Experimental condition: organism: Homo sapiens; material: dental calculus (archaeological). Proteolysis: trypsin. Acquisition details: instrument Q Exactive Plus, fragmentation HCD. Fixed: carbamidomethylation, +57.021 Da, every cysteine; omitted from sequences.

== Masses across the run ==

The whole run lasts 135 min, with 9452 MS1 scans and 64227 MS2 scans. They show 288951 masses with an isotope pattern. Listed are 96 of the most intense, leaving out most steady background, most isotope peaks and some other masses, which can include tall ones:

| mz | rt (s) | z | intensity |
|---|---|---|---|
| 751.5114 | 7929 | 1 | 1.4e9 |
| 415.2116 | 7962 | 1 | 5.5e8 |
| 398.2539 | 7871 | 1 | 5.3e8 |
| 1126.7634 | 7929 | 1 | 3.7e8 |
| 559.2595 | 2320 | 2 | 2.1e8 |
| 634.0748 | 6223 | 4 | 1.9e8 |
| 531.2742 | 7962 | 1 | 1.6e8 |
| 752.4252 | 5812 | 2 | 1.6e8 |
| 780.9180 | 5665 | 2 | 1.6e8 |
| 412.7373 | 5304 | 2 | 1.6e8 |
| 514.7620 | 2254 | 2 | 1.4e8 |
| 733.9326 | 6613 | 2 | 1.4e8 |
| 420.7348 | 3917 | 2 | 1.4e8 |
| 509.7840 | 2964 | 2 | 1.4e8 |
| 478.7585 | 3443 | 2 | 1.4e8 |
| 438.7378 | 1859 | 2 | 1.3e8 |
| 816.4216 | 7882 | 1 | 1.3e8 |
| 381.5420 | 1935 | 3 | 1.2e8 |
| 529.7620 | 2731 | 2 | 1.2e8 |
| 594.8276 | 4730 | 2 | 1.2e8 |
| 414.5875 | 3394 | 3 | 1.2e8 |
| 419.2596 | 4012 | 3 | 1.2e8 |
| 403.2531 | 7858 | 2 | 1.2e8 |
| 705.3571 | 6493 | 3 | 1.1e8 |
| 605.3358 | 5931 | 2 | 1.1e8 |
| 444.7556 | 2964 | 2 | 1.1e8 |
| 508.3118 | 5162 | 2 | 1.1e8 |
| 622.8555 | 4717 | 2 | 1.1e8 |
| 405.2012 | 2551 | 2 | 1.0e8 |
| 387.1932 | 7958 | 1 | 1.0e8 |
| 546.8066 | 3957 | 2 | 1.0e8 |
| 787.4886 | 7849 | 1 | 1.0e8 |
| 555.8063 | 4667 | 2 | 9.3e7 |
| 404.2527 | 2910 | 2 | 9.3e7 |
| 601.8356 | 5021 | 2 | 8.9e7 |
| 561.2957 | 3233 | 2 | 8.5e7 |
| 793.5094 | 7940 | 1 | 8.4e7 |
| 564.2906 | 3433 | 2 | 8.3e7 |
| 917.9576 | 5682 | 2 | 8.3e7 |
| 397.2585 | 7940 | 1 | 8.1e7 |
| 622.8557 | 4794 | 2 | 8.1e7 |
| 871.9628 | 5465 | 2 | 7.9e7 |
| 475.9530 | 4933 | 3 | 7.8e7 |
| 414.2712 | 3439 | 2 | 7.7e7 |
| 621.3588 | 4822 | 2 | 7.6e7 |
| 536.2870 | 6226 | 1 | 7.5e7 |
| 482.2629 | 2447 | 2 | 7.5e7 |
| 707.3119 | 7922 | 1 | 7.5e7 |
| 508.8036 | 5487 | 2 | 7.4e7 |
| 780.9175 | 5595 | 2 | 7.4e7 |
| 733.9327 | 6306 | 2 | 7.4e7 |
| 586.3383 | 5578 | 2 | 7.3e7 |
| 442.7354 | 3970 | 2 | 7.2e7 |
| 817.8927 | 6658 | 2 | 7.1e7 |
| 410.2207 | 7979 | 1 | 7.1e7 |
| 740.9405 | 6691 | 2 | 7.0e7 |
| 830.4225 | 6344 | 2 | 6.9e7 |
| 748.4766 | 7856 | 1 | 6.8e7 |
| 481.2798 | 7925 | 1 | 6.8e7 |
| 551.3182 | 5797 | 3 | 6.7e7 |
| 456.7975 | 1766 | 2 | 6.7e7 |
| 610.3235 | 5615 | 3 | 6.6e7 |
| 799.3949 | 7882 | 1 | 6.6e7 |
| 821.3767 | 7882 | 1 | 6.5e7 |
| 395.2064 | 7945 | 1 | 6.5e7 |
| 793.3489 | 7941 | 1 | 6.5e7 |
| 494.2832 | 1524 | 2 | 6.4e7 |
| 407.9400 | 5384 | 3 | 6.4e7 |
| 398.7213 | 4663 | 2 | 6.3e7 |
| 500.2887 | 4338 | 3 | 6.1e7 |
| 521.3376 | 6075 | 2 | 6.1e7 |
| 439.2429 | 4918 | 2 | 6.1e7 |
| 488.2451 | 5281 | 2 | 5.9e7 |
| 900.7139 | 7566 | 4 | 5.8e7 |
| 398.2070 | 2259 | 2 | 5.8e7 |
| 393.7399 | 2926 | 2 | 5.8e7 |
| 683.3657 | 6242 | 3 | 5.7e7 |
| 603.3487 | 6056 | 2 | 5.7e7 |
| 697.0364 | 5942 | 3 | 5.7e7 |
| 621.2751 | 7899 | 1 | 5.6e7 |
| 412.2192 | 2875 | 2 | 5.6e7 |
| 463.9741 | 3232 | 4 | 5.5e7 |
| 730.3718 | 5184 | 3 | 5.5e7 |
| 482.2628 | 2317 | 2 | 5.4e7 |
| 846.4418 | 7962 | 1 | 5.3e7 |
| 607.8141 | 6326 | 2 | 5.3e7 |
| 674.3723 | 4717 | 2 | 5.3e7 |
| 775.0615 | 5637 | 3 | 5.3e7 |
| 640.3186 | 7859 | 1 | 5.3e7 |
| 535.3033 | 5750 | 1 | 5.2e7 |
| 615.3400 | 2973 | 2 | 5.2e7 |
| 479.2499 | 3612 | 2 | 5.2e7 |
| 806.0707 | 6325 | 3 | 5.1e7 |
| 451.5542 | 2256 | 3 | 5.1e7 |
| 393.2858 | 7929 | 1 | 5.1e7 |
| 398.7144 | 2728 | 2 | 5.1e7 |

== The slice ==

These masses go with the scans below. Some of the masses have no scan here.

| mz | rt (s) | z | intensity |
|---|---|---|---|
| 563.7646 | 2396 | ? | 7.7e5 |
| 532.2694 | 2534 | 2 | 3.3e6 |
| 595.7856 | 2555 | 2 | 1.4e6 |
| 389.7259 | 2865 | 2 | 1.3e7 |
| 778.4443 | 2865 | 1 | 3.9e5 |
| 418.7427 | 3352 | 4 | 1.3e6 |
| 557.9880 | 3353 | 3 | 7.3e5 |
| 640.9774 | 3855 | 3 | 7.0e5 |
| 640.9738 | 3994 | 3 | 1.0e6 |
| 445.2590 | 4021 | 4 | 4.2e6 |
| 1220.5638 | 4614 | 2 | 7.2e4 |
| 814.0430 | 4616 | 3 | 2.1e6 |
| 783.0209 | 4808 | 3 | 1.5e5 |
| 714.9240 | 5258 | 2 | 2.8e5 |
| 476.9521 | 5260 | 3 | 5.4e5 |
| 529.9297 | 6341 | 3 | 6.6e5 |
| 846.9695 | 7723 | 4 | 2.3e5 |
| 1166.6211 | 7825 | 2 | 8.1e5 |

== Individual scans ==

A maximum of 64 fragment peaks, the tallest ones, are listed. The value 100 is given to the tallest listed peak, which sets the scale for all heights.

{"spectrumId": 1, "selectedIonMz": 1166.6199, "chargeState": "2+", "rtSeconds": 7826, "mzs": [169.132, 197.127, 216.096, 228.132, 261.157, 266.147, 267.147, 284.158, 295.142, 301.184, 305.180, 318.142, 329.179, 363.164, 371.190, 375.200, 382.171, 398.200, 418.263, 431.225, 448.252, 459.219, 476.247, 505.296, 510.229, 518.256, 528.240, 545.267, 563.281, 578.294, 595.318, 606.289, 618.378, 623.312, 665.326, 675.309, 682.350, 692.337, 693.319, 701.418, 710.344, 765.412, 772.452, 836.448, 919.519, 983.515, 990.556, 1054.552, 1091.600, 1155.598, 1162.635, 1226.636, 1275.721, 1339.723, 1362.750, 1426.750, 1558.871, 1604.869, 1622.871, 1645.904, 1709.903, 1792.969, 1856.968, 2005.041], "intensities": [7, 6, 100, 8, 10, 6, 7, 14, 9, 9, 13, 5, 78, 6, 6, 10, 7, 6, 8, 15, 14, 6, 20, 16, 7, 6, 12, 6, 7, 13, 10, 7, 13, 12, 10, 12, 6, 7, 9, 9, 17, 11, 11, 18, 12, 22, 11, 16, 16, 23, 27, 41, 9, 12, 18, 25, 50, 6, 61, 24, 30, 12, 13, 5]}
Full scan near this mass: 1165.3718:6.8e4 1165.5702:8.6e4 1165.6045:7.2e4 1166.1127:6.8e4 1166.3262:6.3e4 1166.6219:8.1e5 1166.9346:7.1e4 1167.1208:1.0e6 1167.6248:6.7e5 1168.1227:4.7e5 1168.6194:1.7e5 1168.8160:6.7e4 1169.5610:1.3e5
Marked peaks:
  305.18 y3 +GTK
  418.26 y4 +L
  505.30 y5 +S
  618.38 y6 +L
  765.41 y7 +M(+15.99)
  836.45 y8 +A
  983.52 y9 +F
  1054.55 y10 +A
  1155.60 y11 +T
  1226.64 y12 +A
  1339.72 y13 +I
  1426.75 y14 +S
  1622.87 y16 +PV
  1709.90 y17 +S
  1856.97 y18 +F
  216.10 b2 +TN
  329.18 b3 +I
  476.25 b4 +F
  623.31 b5 +F
  710.34 b6 +S
  701.42 y7-CH4SO
  772.45 y8-CH4SO
  919.52 y9-CH4SO
  990.56 y10-CH4SO
  1091.60 y11-CH4SO
  1162.64 y12-CH4SO
  1275.72 y13-CH4SO
  1362.75 y14-CH4SO
  1558.87 y16-CH4SO
  1604.87 y16-H2O
  1645.90 y17-CH4SO
  1792.97 y18-CH4SO
  459.22 b4-NH3
  606.29 b5-NH3
  692.34 b6-H2O
  693.32 b6-NH3
  301.18 a3
  448.25 a4
  595.32 a5
  682.35 a6
  169.13 internal PV-CO
  197.13 internal PV
  228.13 internal NI
  261.16 internal IF
  266.15 internal SPV-H2O
  267.15 internal FF-CO
  284.16 internal SPV
  295.14 internal FF
  371.19 internal SPVS
  375.20 internal NIF
  382.17 internal FFS
  431.23 internal FSPV
Sequence: TNIFFSPVSIATAFAM(+15.99)LSLGTK, probability 99%

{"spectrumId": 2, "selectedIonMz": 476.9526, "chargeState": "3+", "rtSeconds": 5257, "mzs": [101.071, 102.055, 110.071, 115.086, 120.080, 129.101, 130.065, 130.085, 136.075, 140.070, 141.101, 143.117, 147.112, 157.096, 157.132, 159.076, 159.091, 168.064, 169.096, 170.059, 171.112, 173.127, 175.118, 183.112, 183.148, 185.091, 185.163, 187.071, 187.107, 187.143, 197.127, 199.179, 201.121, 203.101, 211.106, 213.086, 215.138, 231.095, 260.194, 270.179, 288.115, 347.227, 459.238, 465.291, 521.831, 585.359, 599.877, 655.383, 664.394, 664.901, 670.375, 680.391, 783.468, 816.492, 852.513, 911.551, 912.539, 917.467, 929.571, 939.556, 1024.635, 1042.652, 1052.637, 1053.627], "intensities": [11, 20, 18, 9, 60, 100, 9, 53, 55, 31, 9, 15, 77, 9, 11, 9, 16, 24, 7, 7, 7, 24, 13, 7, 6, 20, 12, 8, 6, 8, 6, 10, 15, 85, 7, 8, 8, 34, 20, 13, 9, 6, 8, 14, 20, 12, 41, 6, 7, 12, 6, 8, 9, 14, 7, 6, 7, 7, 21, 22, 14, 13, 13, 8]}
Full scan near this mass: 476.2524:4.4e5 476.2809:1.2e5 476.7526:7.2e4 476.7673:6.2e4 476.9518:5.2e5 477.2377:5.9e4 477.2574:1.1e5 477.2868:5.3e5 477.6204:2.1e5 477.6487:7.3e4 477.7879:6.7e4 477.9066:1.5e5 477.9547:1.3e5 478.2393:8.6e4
Marked peaks:
  147.11 y1 +K
  260.19 y2 +I
  347.23 y3 +S
  816.49 y7
  929.57 y8 +L
  465.29 y8(2+)
  1042.65 y9 +I
  521.83 y9(2+)
  599.88 y11(2+) +GV
  664.39 y12(2+) +E
  231.10 b2 +TE
  288.12 b3 +G
  129.10 y1-H2O
  130.09 y1-NH3
  911.55 y8-H2O
  912.54 y8-NH3
  1024.64 y9-H2O
  655.38 y12-H2O(2+)
  213.09 b2-H2O
  203.10 a2
  270.18 internal GVI
  102.06 E immonium
Sequence: TEGVILARELSIK, probability 99%

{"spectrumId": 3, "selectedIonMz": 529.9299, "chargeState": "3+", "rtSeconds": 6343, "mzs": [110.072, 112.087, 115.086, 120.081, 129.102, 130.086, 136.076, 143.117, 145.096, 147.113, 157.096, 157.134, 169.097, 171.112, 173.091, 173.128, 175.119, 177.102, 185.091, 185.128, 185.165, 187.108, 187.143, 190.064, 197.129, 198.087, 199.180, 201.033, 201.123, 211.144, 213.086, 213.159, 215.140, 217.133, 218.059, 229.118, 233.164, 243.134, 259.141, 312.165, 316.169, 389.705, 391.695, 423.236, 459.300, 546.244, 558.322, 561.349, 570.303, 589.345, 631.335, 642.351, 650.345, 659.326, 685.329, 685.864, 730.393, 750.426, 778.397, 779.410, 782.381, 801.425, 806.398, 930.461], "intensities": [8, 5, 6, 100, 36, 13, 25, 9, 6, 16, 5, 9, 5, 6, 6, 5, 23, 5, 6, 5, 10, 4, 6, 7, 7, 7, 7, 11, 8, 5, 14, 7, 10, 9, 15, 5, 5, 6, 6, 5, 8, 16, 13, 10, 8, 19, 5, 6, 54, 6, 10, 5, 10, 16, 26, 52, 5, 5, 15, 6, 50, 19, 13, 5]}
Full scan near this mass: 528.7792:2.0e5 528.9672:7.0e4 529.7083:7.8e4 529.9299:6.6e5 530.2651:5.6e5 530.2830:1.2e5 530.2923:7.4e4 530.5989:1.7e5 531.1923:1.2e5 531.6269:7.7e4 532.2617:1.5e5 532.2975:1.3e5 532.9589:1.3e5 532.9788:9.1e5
Marked peaks:
  175.12 y1 +R
  423.24 y3 +FT
  570.30 y4 +F
  685.33 y5 +D
  782.38 y6 +P
  391.70 y6(2+)
  650.35 y10(2+)
  685.86 y11(2+) +A
  218.06 b2 +GC
  546.24 b5 +ATR
  659.33 b6 +L
  806.40 b7 +F
  259.14 y2-NH3
  190.06 a2
  631.34 a6
  778.40 a7
  145.10 internal AT-CO
  173.09 internal AT
  185.09 internal PD-CO
  213.09 internal PD
  112.09 R-NH3 immonium
  120.08 F immonium
Sequence: GCATRLFPDFFTR, probability 99%

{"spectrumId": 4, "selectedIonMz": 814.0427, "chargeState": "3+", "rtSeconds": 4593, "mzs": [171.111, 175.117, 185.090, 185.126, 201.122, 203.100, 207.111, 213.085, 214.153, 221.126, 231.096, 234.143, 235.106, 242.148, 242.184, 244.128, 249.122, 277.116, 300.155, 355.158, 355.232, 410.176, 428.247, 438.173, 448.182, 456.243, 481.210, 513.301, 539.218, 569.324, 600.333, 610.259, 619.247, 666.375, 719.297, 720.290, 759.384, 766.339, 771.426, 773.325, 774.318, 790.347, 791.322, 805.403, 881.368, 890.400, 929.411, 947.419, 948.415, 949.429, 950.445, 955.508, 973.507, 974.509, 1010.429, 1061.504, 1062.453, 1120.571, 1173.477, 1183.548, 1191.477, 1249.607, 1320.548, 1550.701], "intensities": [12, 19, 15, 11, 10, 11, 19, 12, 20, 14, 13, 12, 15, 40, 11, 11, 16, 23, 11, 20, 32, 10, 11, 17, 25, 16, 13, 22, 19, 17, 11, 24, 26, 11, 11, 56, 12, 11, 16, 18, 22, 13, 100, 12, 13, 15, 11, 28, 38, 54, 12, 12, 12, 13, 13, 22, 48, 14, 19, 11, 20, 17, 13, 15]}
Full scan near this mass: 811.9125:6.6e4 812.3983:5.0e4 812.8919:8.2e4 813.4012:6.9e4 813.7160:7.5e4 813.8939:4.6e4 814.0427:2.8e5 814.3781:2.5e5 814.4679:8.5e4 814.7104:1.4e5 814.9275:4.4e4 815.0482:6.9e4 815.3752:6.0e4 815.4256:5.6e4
Marked peaks:
  448.18 y3 +HEY
  619.25 y5 +GN
  720.29 y6 +T
  791.32 y7 +A
  890.40 y8 +V
  947.42 y9 +G
  1062.45 y10 +D
  1191.48 y11 +E
  1320.55 y12 +E
  242.18 b2 +IK
  428.25 b4 +EG
  771.43 b7 +LTE
  973.51 b9 +TT
  1120.57 b10 +F
  1249.61 b11 +E
  1550.70 b14 +EDG
  773.33 y7-H2O
  774.32 y7-NH3
  929.41 y9-H2O
  1173.48 y11-H2O
  955.51 b9-H2O
  171.11 internal GL
  185.09 internal TT-H2O
  203.10 internal TT
  213.09 internal TE-H2O
  221.13 internal TF-CO
  231.10 internal TE
  249.12 internal TF
  277.12 internal FE
  300.16 internal EGL
  410.18 internal TGNH
  438.17 internal GNHE
  974.51 b9+i
Sequence: IKEGLTETTFEEDGVATGNHEY, probability 99%

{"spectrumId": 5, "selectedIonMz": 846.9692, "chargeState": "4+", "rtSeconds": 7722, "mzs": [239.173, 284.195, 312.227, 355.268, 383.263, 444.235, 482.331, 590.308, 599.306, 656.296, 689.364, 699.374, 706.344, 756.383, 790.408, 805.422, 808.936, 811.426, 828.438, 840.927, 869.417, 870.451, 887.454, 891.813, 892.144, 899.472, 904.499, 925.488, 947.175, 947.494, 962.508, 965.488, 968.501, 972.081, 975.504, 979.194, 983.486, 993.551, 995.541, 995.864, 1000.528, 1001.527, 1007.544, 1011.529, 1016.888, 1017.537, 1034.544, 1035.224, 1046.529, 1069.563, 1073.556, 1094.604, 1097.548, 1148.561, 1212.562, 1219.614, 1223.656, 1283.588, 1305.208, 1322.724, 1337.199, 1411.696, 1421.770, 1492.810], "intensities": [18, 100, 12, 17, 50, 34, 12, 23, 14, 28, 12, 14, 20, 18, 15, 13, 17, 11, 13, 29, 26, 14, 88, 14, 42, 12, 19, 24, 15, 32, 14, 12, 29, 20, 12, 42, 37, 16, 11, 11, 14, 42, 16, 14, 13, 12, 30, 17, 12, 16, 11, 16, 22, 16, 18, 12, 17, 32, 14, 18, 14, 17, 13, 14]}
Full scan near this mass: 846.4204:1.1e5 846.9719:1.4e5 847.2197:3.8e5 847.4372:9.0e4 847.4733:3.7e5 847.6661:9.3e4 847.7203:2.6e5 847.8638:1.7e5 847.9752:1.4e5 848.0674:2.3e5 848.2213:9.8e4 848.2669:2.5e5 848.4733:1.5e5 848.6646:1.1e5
Marked peaks:
  656.30 y6
  869.42 y8 +NV
  968.50 y9 +V
  1097.55 y10 +E
  1411.70 y13 +DAK
  706.34 y13(2+)
  840.93 y16(2+) +LGV
  599.31 y17(3+) +D
  1011.53 y19(2+) +LL
  1337.20 y25(2+)
  891.81 y25(3+)
  925.49 y26(3+) +T
  1001.53 y28(3+) +VE
  1034.54 y29(3+) +V
  284.20 b3 +AVI
  383.26 b4 +V
  482.33 b5 +V
  995.54 b10
  808.94 y16-CH4SO(2+)
  1305.21 y25-CH4SO(2+)
  1492.81 y28-H2O(2+)
  355.27 a4
  312.23 internal VIV
  892.14 y25(3+)+i
Sequence: AVIVVETPADIVRLLDLGVDAKEVNVGGM(+15.99)TFK, probability 90%

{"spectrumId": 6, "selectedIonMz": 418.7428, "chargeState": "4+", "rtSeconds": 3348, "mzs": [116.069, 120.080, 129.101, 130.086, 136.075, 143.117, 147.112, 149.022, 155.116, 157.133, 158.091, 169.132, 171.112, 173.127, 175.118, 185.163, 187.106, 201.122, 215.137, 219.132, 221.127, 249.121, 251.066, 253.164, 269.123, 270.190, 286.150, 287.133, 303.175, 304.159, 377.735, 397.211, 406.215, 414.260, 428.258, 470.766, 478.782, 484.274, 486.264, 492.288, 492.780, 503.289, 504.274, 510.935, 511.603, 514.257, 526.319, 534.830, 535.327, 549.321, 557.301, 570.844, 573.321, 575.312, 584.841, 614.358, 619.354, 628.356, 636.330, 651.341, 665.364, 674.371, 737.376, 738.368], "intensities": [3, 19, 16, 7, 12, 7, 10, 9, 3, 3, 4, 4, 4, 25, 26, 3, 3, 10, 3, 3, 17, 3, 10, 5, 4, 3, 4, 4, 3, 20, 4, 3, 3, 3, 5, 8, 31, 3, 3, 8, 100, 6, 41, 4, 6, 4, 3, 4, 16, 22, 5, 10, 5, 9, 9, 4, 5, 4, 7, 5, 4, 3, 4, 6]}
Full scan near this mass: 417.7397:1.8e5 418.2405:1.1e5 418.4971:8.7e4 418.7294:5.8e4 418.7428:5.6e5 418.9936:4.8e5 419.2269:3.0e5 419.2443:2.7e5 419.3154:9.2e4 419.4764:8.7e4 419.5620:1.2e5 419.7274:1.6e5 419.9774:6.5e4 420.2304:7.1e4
Marked peaks:
  175.12 y1 +R
  304.16 y2 +Q(+0.98)
  504.27 y4 +SL
  575.31 y5 +A
  270.19 b2 +LR
  377.74 b6(2+)
  428.26 b7(2+) +T
  492.78 b8(2+) +Q(+0.98)
  549.32 b9(2+) +I
  584.84 b10(2+) +A
  628.36 b11(2+) +S
  158.09 y1-NH3
  286.15 y2-H2O
  287.13 y2-NH3
  486.26 y4-H2O
  557.30 y5-H2O
  253.16 b2-NH3
  619.35 b11-H2O(2+)
  173.13 internal SL-CO
  201.12 internal SL
Sequence: LRVQTRTQ(+0.98)IASLQ(+0.98)R, probability 95%

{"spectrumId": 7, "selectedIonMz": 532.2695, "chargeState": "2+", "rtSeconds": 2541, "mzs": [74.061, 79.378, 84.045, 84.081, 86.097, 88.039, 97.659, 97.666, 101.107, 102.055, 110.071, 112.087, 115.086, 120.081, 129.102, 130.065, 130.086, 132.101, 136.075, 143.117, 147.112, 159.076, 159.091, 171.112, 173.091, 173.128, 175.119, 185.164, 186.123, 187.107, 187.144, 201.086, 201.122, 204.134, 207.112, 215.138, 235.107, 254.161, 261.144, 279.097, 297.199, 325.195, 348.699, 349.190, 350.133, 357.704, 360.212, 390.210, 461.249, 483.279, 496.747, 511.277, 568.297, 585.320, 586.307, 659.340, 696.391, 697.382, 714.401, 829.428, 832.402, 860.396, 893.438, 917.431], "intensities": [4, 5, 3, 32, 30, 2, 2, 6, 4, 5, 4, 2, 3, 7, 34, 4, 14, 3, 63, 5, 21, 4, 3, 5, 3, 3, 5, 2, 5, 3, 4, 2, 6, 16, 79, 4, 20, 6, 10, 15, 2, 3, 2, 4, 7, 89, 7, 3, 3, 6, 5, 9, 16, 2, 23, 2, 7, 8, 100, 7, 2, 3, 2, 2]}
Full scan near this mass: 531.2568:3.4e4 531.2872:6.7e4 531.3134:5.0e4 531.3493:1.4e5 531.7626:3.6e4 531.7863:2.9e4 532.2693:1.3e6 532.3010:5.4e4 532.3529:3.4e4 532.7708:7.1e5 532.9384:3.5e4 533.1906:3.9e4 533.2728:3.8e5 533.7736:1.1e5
Marked peaks:
  147.11 y1 +K
  204.13 y2 +G
  390.21 y3 +W
  461.25 y4 +A
  714.40 y6 +PR
  357.70 y6(2+)
  829.43 y7 +D
  496.75 y8(2+) +Y
  235.11 b2 +AY
  350.13 b3 +D
  860.40 b7
  917.43 b8 +G
  129.10 y1-H2O
  130.09 y1-NH3
  186.12 y2-H2O
  187.11 y2-NH3
  349.19 y6-NH3(2+)
  207.11 a2
  832.40 a7
  254.16 internal PR
  279.10 internal YD
  325.20 internal PRA
  511.28 internal PRAW
  568.30 internal PRAWG
  84.08 K-NH3 immonium
  88.04 D immonium
  101.11 K immonium
  112.09 R-NH3 immonium
  136.08 Y immonium
  159.09 W immonium
Sequence: AYDPRAWGK, probability 99%

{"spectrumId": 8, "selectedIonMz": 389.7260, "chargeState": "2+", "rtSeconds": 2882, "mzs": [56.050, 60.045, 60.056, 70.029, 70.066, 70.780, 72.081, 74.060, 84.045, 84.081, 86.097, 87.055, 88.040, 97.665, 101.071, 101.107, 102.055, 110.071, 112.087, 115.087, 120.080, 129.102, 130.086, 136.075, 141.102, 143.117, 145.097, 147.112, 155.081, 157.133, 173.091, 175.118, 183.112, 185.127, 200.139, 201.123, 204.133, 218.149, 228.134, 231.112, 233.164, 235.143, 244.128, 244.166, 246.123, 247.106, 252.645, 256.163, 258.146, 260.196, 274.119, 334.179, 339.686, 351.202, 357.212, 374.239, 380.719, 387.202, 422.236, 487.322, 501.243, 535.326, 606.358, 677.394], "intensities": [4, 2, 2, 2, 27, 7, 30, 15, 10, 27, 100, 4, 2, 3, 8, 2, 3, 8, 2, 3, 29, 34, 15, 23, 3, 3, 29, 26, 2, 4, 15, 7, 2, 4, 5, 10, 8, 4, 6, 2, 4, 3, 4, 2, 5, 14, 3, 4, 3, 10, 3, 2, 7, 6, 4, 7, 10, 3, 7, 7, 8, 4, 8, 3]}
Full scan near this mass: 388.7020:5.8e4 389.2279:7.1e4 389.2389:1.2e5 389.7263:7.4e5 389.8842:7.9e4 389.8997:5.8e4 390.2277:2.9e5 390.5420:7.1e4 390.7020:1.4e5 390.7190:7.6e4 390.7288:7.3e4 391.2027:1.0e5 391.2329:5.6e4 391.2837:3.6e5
Marked peaks:
  147.11 y1 +K
  204.13 y2 +G
  351.20 y3 +F
  422.24 y4 +A
  535.33 y5 +L
  606.36 y6 +A
  677.39 y7 +A
  173.09 b2 +TA
  244.13 b3 +A
  357.21 b4 +L
  129.10 y1-H2O
  130.09 y1-NH3
  334.18 y3-NH3
  155.08 b2-H2O
  74.06 a1
  145.10 a2
  380.72 parent-H2O(2+)
  157.13 internal AL-CO
  185.13 internal AL
  256.16 internal AAL
  84.08 K-NH3 immonium
  86.10 L/I immonium
  101.11 K immonium
  120.08 F immonium
Sequence: TAALAFGK, probability 99%

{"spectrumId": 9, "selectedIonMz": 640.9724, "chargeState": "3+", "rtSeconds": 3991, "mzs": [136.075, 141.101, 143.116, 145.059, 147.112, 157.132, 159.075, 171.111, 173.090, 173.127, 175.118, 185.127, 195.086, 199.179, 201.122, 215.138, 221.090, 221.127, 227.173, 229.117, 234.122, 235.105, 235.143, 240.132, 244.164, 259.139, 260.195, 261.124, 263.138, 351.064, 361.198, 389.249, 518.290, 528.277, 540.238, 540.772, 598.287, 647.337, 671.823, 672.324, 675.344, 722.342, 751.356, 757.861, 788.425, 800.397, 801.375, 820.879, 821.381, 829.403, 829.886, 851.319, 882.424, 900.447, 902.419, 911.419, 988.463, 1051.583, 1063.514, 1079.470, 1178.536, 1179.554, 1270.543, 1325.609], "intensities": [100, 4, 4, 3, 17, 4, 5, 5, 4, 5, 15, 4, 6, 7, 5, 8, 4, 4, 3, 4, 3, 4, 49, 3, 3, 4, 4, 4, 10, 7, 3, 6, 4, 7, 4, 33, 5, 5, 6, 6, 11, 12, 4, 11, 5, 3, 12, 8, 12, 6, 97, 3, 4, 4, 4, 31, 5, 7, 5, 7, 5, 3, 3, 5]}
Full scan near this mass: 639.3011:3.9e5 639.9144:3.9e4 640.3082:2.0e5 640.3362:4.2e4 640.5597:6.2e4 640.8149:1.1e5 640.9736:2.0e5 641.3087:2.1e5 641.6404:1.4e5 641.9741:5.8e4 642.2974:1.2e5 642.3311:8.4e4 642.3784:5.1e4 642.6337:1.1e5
Marked peaks:
  175.12 y1 +R
  389.25 y3 +IT
  518.29 y4 +E
  647.34 y5 +E
  540.77 y8(2+) +YNR
  598.29 y9(2+) +N(+0.98)
  671.82 y10(2+) +F
  722.34 y11(2+) +T
  757.86 y12(2+) +A
  801.38 y13(2+) +S
  829.89 y14(2+) +G
  911.42 y15(2+) +Y
  263.14 b2 +VY
  259.14 y2-NH3
  900.45 y7-NH3
  1063.51 y8-NH3
  1178.54 y9-NH3
  1325.61 y10-NH3
  820.88 y14-H2O(2+)
  821.38 y14-NH3(2+)
  902.42 y15-H2O(2+)
  235.14 a2
  145.06 internal GS
  159.08 internal SA
  173.09 internal AT
  215.14 internal IT
  221.09 internal YG
  528.28 internal REEI
  136.08 Y immonium
  672.32 y10(2+)+i
Sequence: VYGSATFN(+0.98)YNREEITR, probability 99%

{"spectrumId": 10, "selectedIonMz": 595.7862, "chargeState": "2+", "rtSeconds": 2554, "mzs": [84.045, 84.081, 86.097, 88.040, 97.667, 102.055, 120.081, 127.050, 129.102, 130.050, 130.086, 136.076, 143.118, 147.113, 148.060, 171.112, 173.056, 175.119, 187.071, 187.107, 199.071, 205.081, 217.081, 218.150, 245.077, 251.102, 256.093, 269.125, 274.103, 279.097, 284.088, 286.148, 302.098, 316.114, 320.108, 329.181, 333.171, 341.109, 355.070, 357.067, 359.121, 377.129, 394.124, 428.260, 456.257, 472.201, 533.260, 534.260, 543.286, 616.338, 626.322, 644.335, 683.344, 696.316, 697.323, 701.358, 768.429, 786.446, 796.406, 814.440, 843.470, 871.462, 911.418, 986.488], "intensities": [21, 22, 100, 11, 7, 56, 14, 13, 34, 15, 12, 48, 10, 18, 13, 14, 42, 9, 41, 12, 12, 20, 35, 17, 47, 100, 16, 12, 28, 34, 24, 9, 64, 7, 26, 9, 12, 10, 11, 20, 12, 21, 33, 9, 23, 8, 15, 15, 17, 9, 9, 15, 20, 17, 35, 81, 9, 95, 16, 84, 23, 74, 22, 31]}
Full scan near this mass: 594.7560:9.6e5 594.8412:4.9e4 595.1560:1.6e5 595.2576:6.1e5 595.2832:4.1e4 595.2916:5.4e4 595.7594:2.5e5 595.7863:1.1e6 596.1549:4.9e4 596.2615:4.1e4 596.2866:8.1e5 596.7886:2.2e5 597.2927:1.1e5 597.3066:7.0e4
Marked peaks:
  205.08 y2 +EG
  320.11 y3 +D
  377.13 y4 +G
  286.15 b2 +ER
  456.26 b4 +GL
  543.29 b5 +S
  644.34 b6 +T
  701.36 b7 +G
  814.44 b8 +L
  871.46 b9 +G
  986.49 b10 +D
  187.07 y2-H2O
  302.10 y3-H2O
  359.12 y4-H2O
  472.20 y5-H2O
  269.13 b2-NH3
  626.32 b6-H2O
  683.34 b7-H2O
  102.06 a1
  428.26 a4
  616.34 a6
  786.45 a8
  843.47 a9
  143.12 internal GL-CO
  171.11 internal GL
  173.06 internal GD
  217.08 internal DE-CO
  245.08 internal DE
  329.18 internal TGLG
  84.05 E-H2O immonium
  86.10 L/I immonium
  88.04 D immonium
Sequence: ERGLSTGLGDEG, probability 99%

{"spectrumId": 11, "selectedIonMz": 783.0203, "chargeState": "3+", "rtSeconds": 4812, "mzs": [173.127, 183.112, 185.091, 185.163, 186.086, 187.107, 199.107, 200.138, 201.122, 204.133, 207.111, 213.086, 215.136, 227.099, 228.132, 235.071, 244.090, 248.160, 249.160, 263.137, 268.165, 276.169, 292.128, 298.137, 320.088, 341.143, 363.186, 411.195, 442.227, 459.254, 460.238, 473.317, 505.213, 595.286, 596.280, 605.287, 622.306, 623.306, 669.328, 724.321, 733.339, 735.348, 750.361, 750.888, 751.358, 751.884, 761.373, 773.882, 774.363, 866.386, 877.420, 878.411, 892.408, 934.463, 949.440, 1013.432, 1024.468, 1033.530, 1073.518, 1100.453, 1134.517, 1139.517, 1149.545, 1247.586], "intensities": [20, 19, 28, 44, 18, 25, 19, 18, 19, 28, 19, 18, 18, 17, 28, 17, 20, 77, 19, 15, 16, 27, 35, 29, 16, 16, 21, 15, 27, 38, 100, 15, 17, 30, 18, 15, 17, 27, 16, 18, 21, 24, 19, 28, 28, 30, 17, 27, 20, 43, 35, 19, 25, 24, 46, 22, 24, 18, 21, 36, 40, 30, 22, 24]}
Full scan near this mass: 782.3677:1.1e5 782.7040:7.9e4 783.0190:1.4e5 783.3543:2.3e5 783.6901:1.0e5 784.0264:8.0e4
Marked peaks:
  248.16 y2 +TK
  363.19 y3 +N(+0.98)
  460.24 y4 +P
  623.31 y5 +Y
  751.36 y6 +Q
  866.39 y7 +N(+0.98)
  1013.43 y8 +M(+15.99)
  1100.45 y9 +S
  276.17 b2 +FK
  595.29 b5 +GFD
  411.20 b7(2+) +PE
  892.41 b8 +A
  949.44 b9 +G
  1134.52 b11 +AN
  442.23 y4-H2O
  605.29 y5-H2O
  1149.55 y10-CH4SO
  298.14 internal PEA
Sequence: FKGFDPEAGANLSM(+15.99)N(+0.98)QYPN(+0.98)TK, probability 90%

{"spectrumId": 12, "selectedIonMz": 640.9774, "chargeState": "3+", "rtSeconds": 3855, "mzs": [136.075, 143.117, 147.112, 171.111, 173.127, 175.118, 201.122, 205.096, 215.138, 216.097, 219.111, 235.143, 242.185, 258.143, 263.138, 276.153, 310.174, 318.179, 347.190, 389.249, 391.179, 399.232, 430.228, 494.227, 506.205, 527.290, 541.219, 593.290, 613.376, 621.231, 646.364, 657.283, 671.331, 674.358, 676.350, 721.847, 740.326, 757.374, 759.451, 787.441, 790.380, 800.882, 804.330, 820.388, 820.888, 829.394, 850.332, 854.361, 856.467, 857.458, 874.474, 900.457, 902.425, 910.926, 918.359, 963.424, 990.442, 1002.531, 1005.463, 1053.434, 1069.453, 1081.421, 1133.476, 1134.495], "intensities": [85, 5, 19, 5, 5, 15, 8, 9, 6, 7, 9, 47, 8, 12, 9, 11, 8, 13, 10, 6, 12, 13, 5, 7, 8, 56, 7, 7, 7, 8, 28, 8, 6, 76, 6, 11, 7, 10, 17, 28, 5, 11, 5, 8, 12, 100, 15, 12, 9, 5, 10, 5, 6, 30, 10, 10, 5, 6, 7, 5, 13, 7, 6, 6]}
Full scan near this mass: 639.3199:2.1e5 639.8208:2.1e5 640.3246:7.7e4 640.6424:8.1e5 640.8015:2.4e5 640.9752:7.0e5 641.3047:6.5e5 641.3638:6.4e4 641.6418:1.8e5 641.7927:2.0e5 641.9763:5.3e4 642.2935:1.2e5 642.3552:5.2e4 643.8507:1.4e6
Marked peaks:
  175.12 y1 +R
  389.25 y3 +IT
  671.33 y10(2+)
  721.85 y11(2+) +T
  757.37 y12(2+) +A
  800.88 y13(2+) +S
  829.39 y14(2+) +G
  910.93 y15(2+) +Y
  263.14 b2 +VY
  900.46 y7-NH3
  820.39 y14-H2O(2+)
  820.89 y14-NH3(2+)
  235.14 a2
  216.10 internal GSA
  136.08 Y immonium
Sequence: VYGSATFNYNREEITR isolated at M+1, probability 90%

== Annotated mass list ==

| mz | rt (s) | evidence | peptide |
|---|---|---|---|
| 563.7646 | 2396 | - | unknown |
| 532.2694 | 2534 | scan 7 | AYDPRAWGK |
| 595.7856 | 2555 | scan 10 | ERGLSTGLGDEG |
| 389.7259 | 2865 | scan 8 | TAALAFGK |
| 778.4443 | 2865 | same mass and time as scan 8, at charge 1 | TAALAFGK |
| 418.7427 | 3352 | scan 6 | LRVQTRTQ(+0.98)IASLQ(+0.98)R |
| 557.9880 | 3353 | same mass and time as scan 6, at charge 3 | LRVQTRTQ(+0.98)IASLQ(+0.98)R |
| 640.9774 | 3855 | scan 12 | VYGSATFNYNREEITR isolated at M+1 |
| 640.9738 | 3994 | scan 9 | VYGSATFN(+0.98)YNREEITR |
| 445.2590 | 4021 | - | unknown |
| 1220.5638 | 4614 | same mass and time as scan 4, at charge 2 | IKEGLTETTFEEDGVATGNHEY |
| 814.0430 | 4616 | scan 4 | IKEGLTETTFEEDGVATGNHEY |
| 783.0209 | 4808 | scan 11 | FKGFDPEAGANLSM(+15.99)N(+0.98)QYPN(+0.98)TK |
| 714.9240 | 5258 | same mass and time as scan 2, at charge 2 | TEGVILARELSIK |
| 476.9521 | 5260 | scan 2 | TEGVILARELSIK |
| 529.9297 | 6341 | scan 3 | GCATRLFPDFFTR |
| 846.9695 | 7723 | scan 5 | AVIVVETPADIVRLLDLGVDAKEVNVGGM(+15.99)TFK |
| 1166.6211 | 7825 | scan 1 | TNIFFSPVSIATAFAM(+15.99)LSLGTK |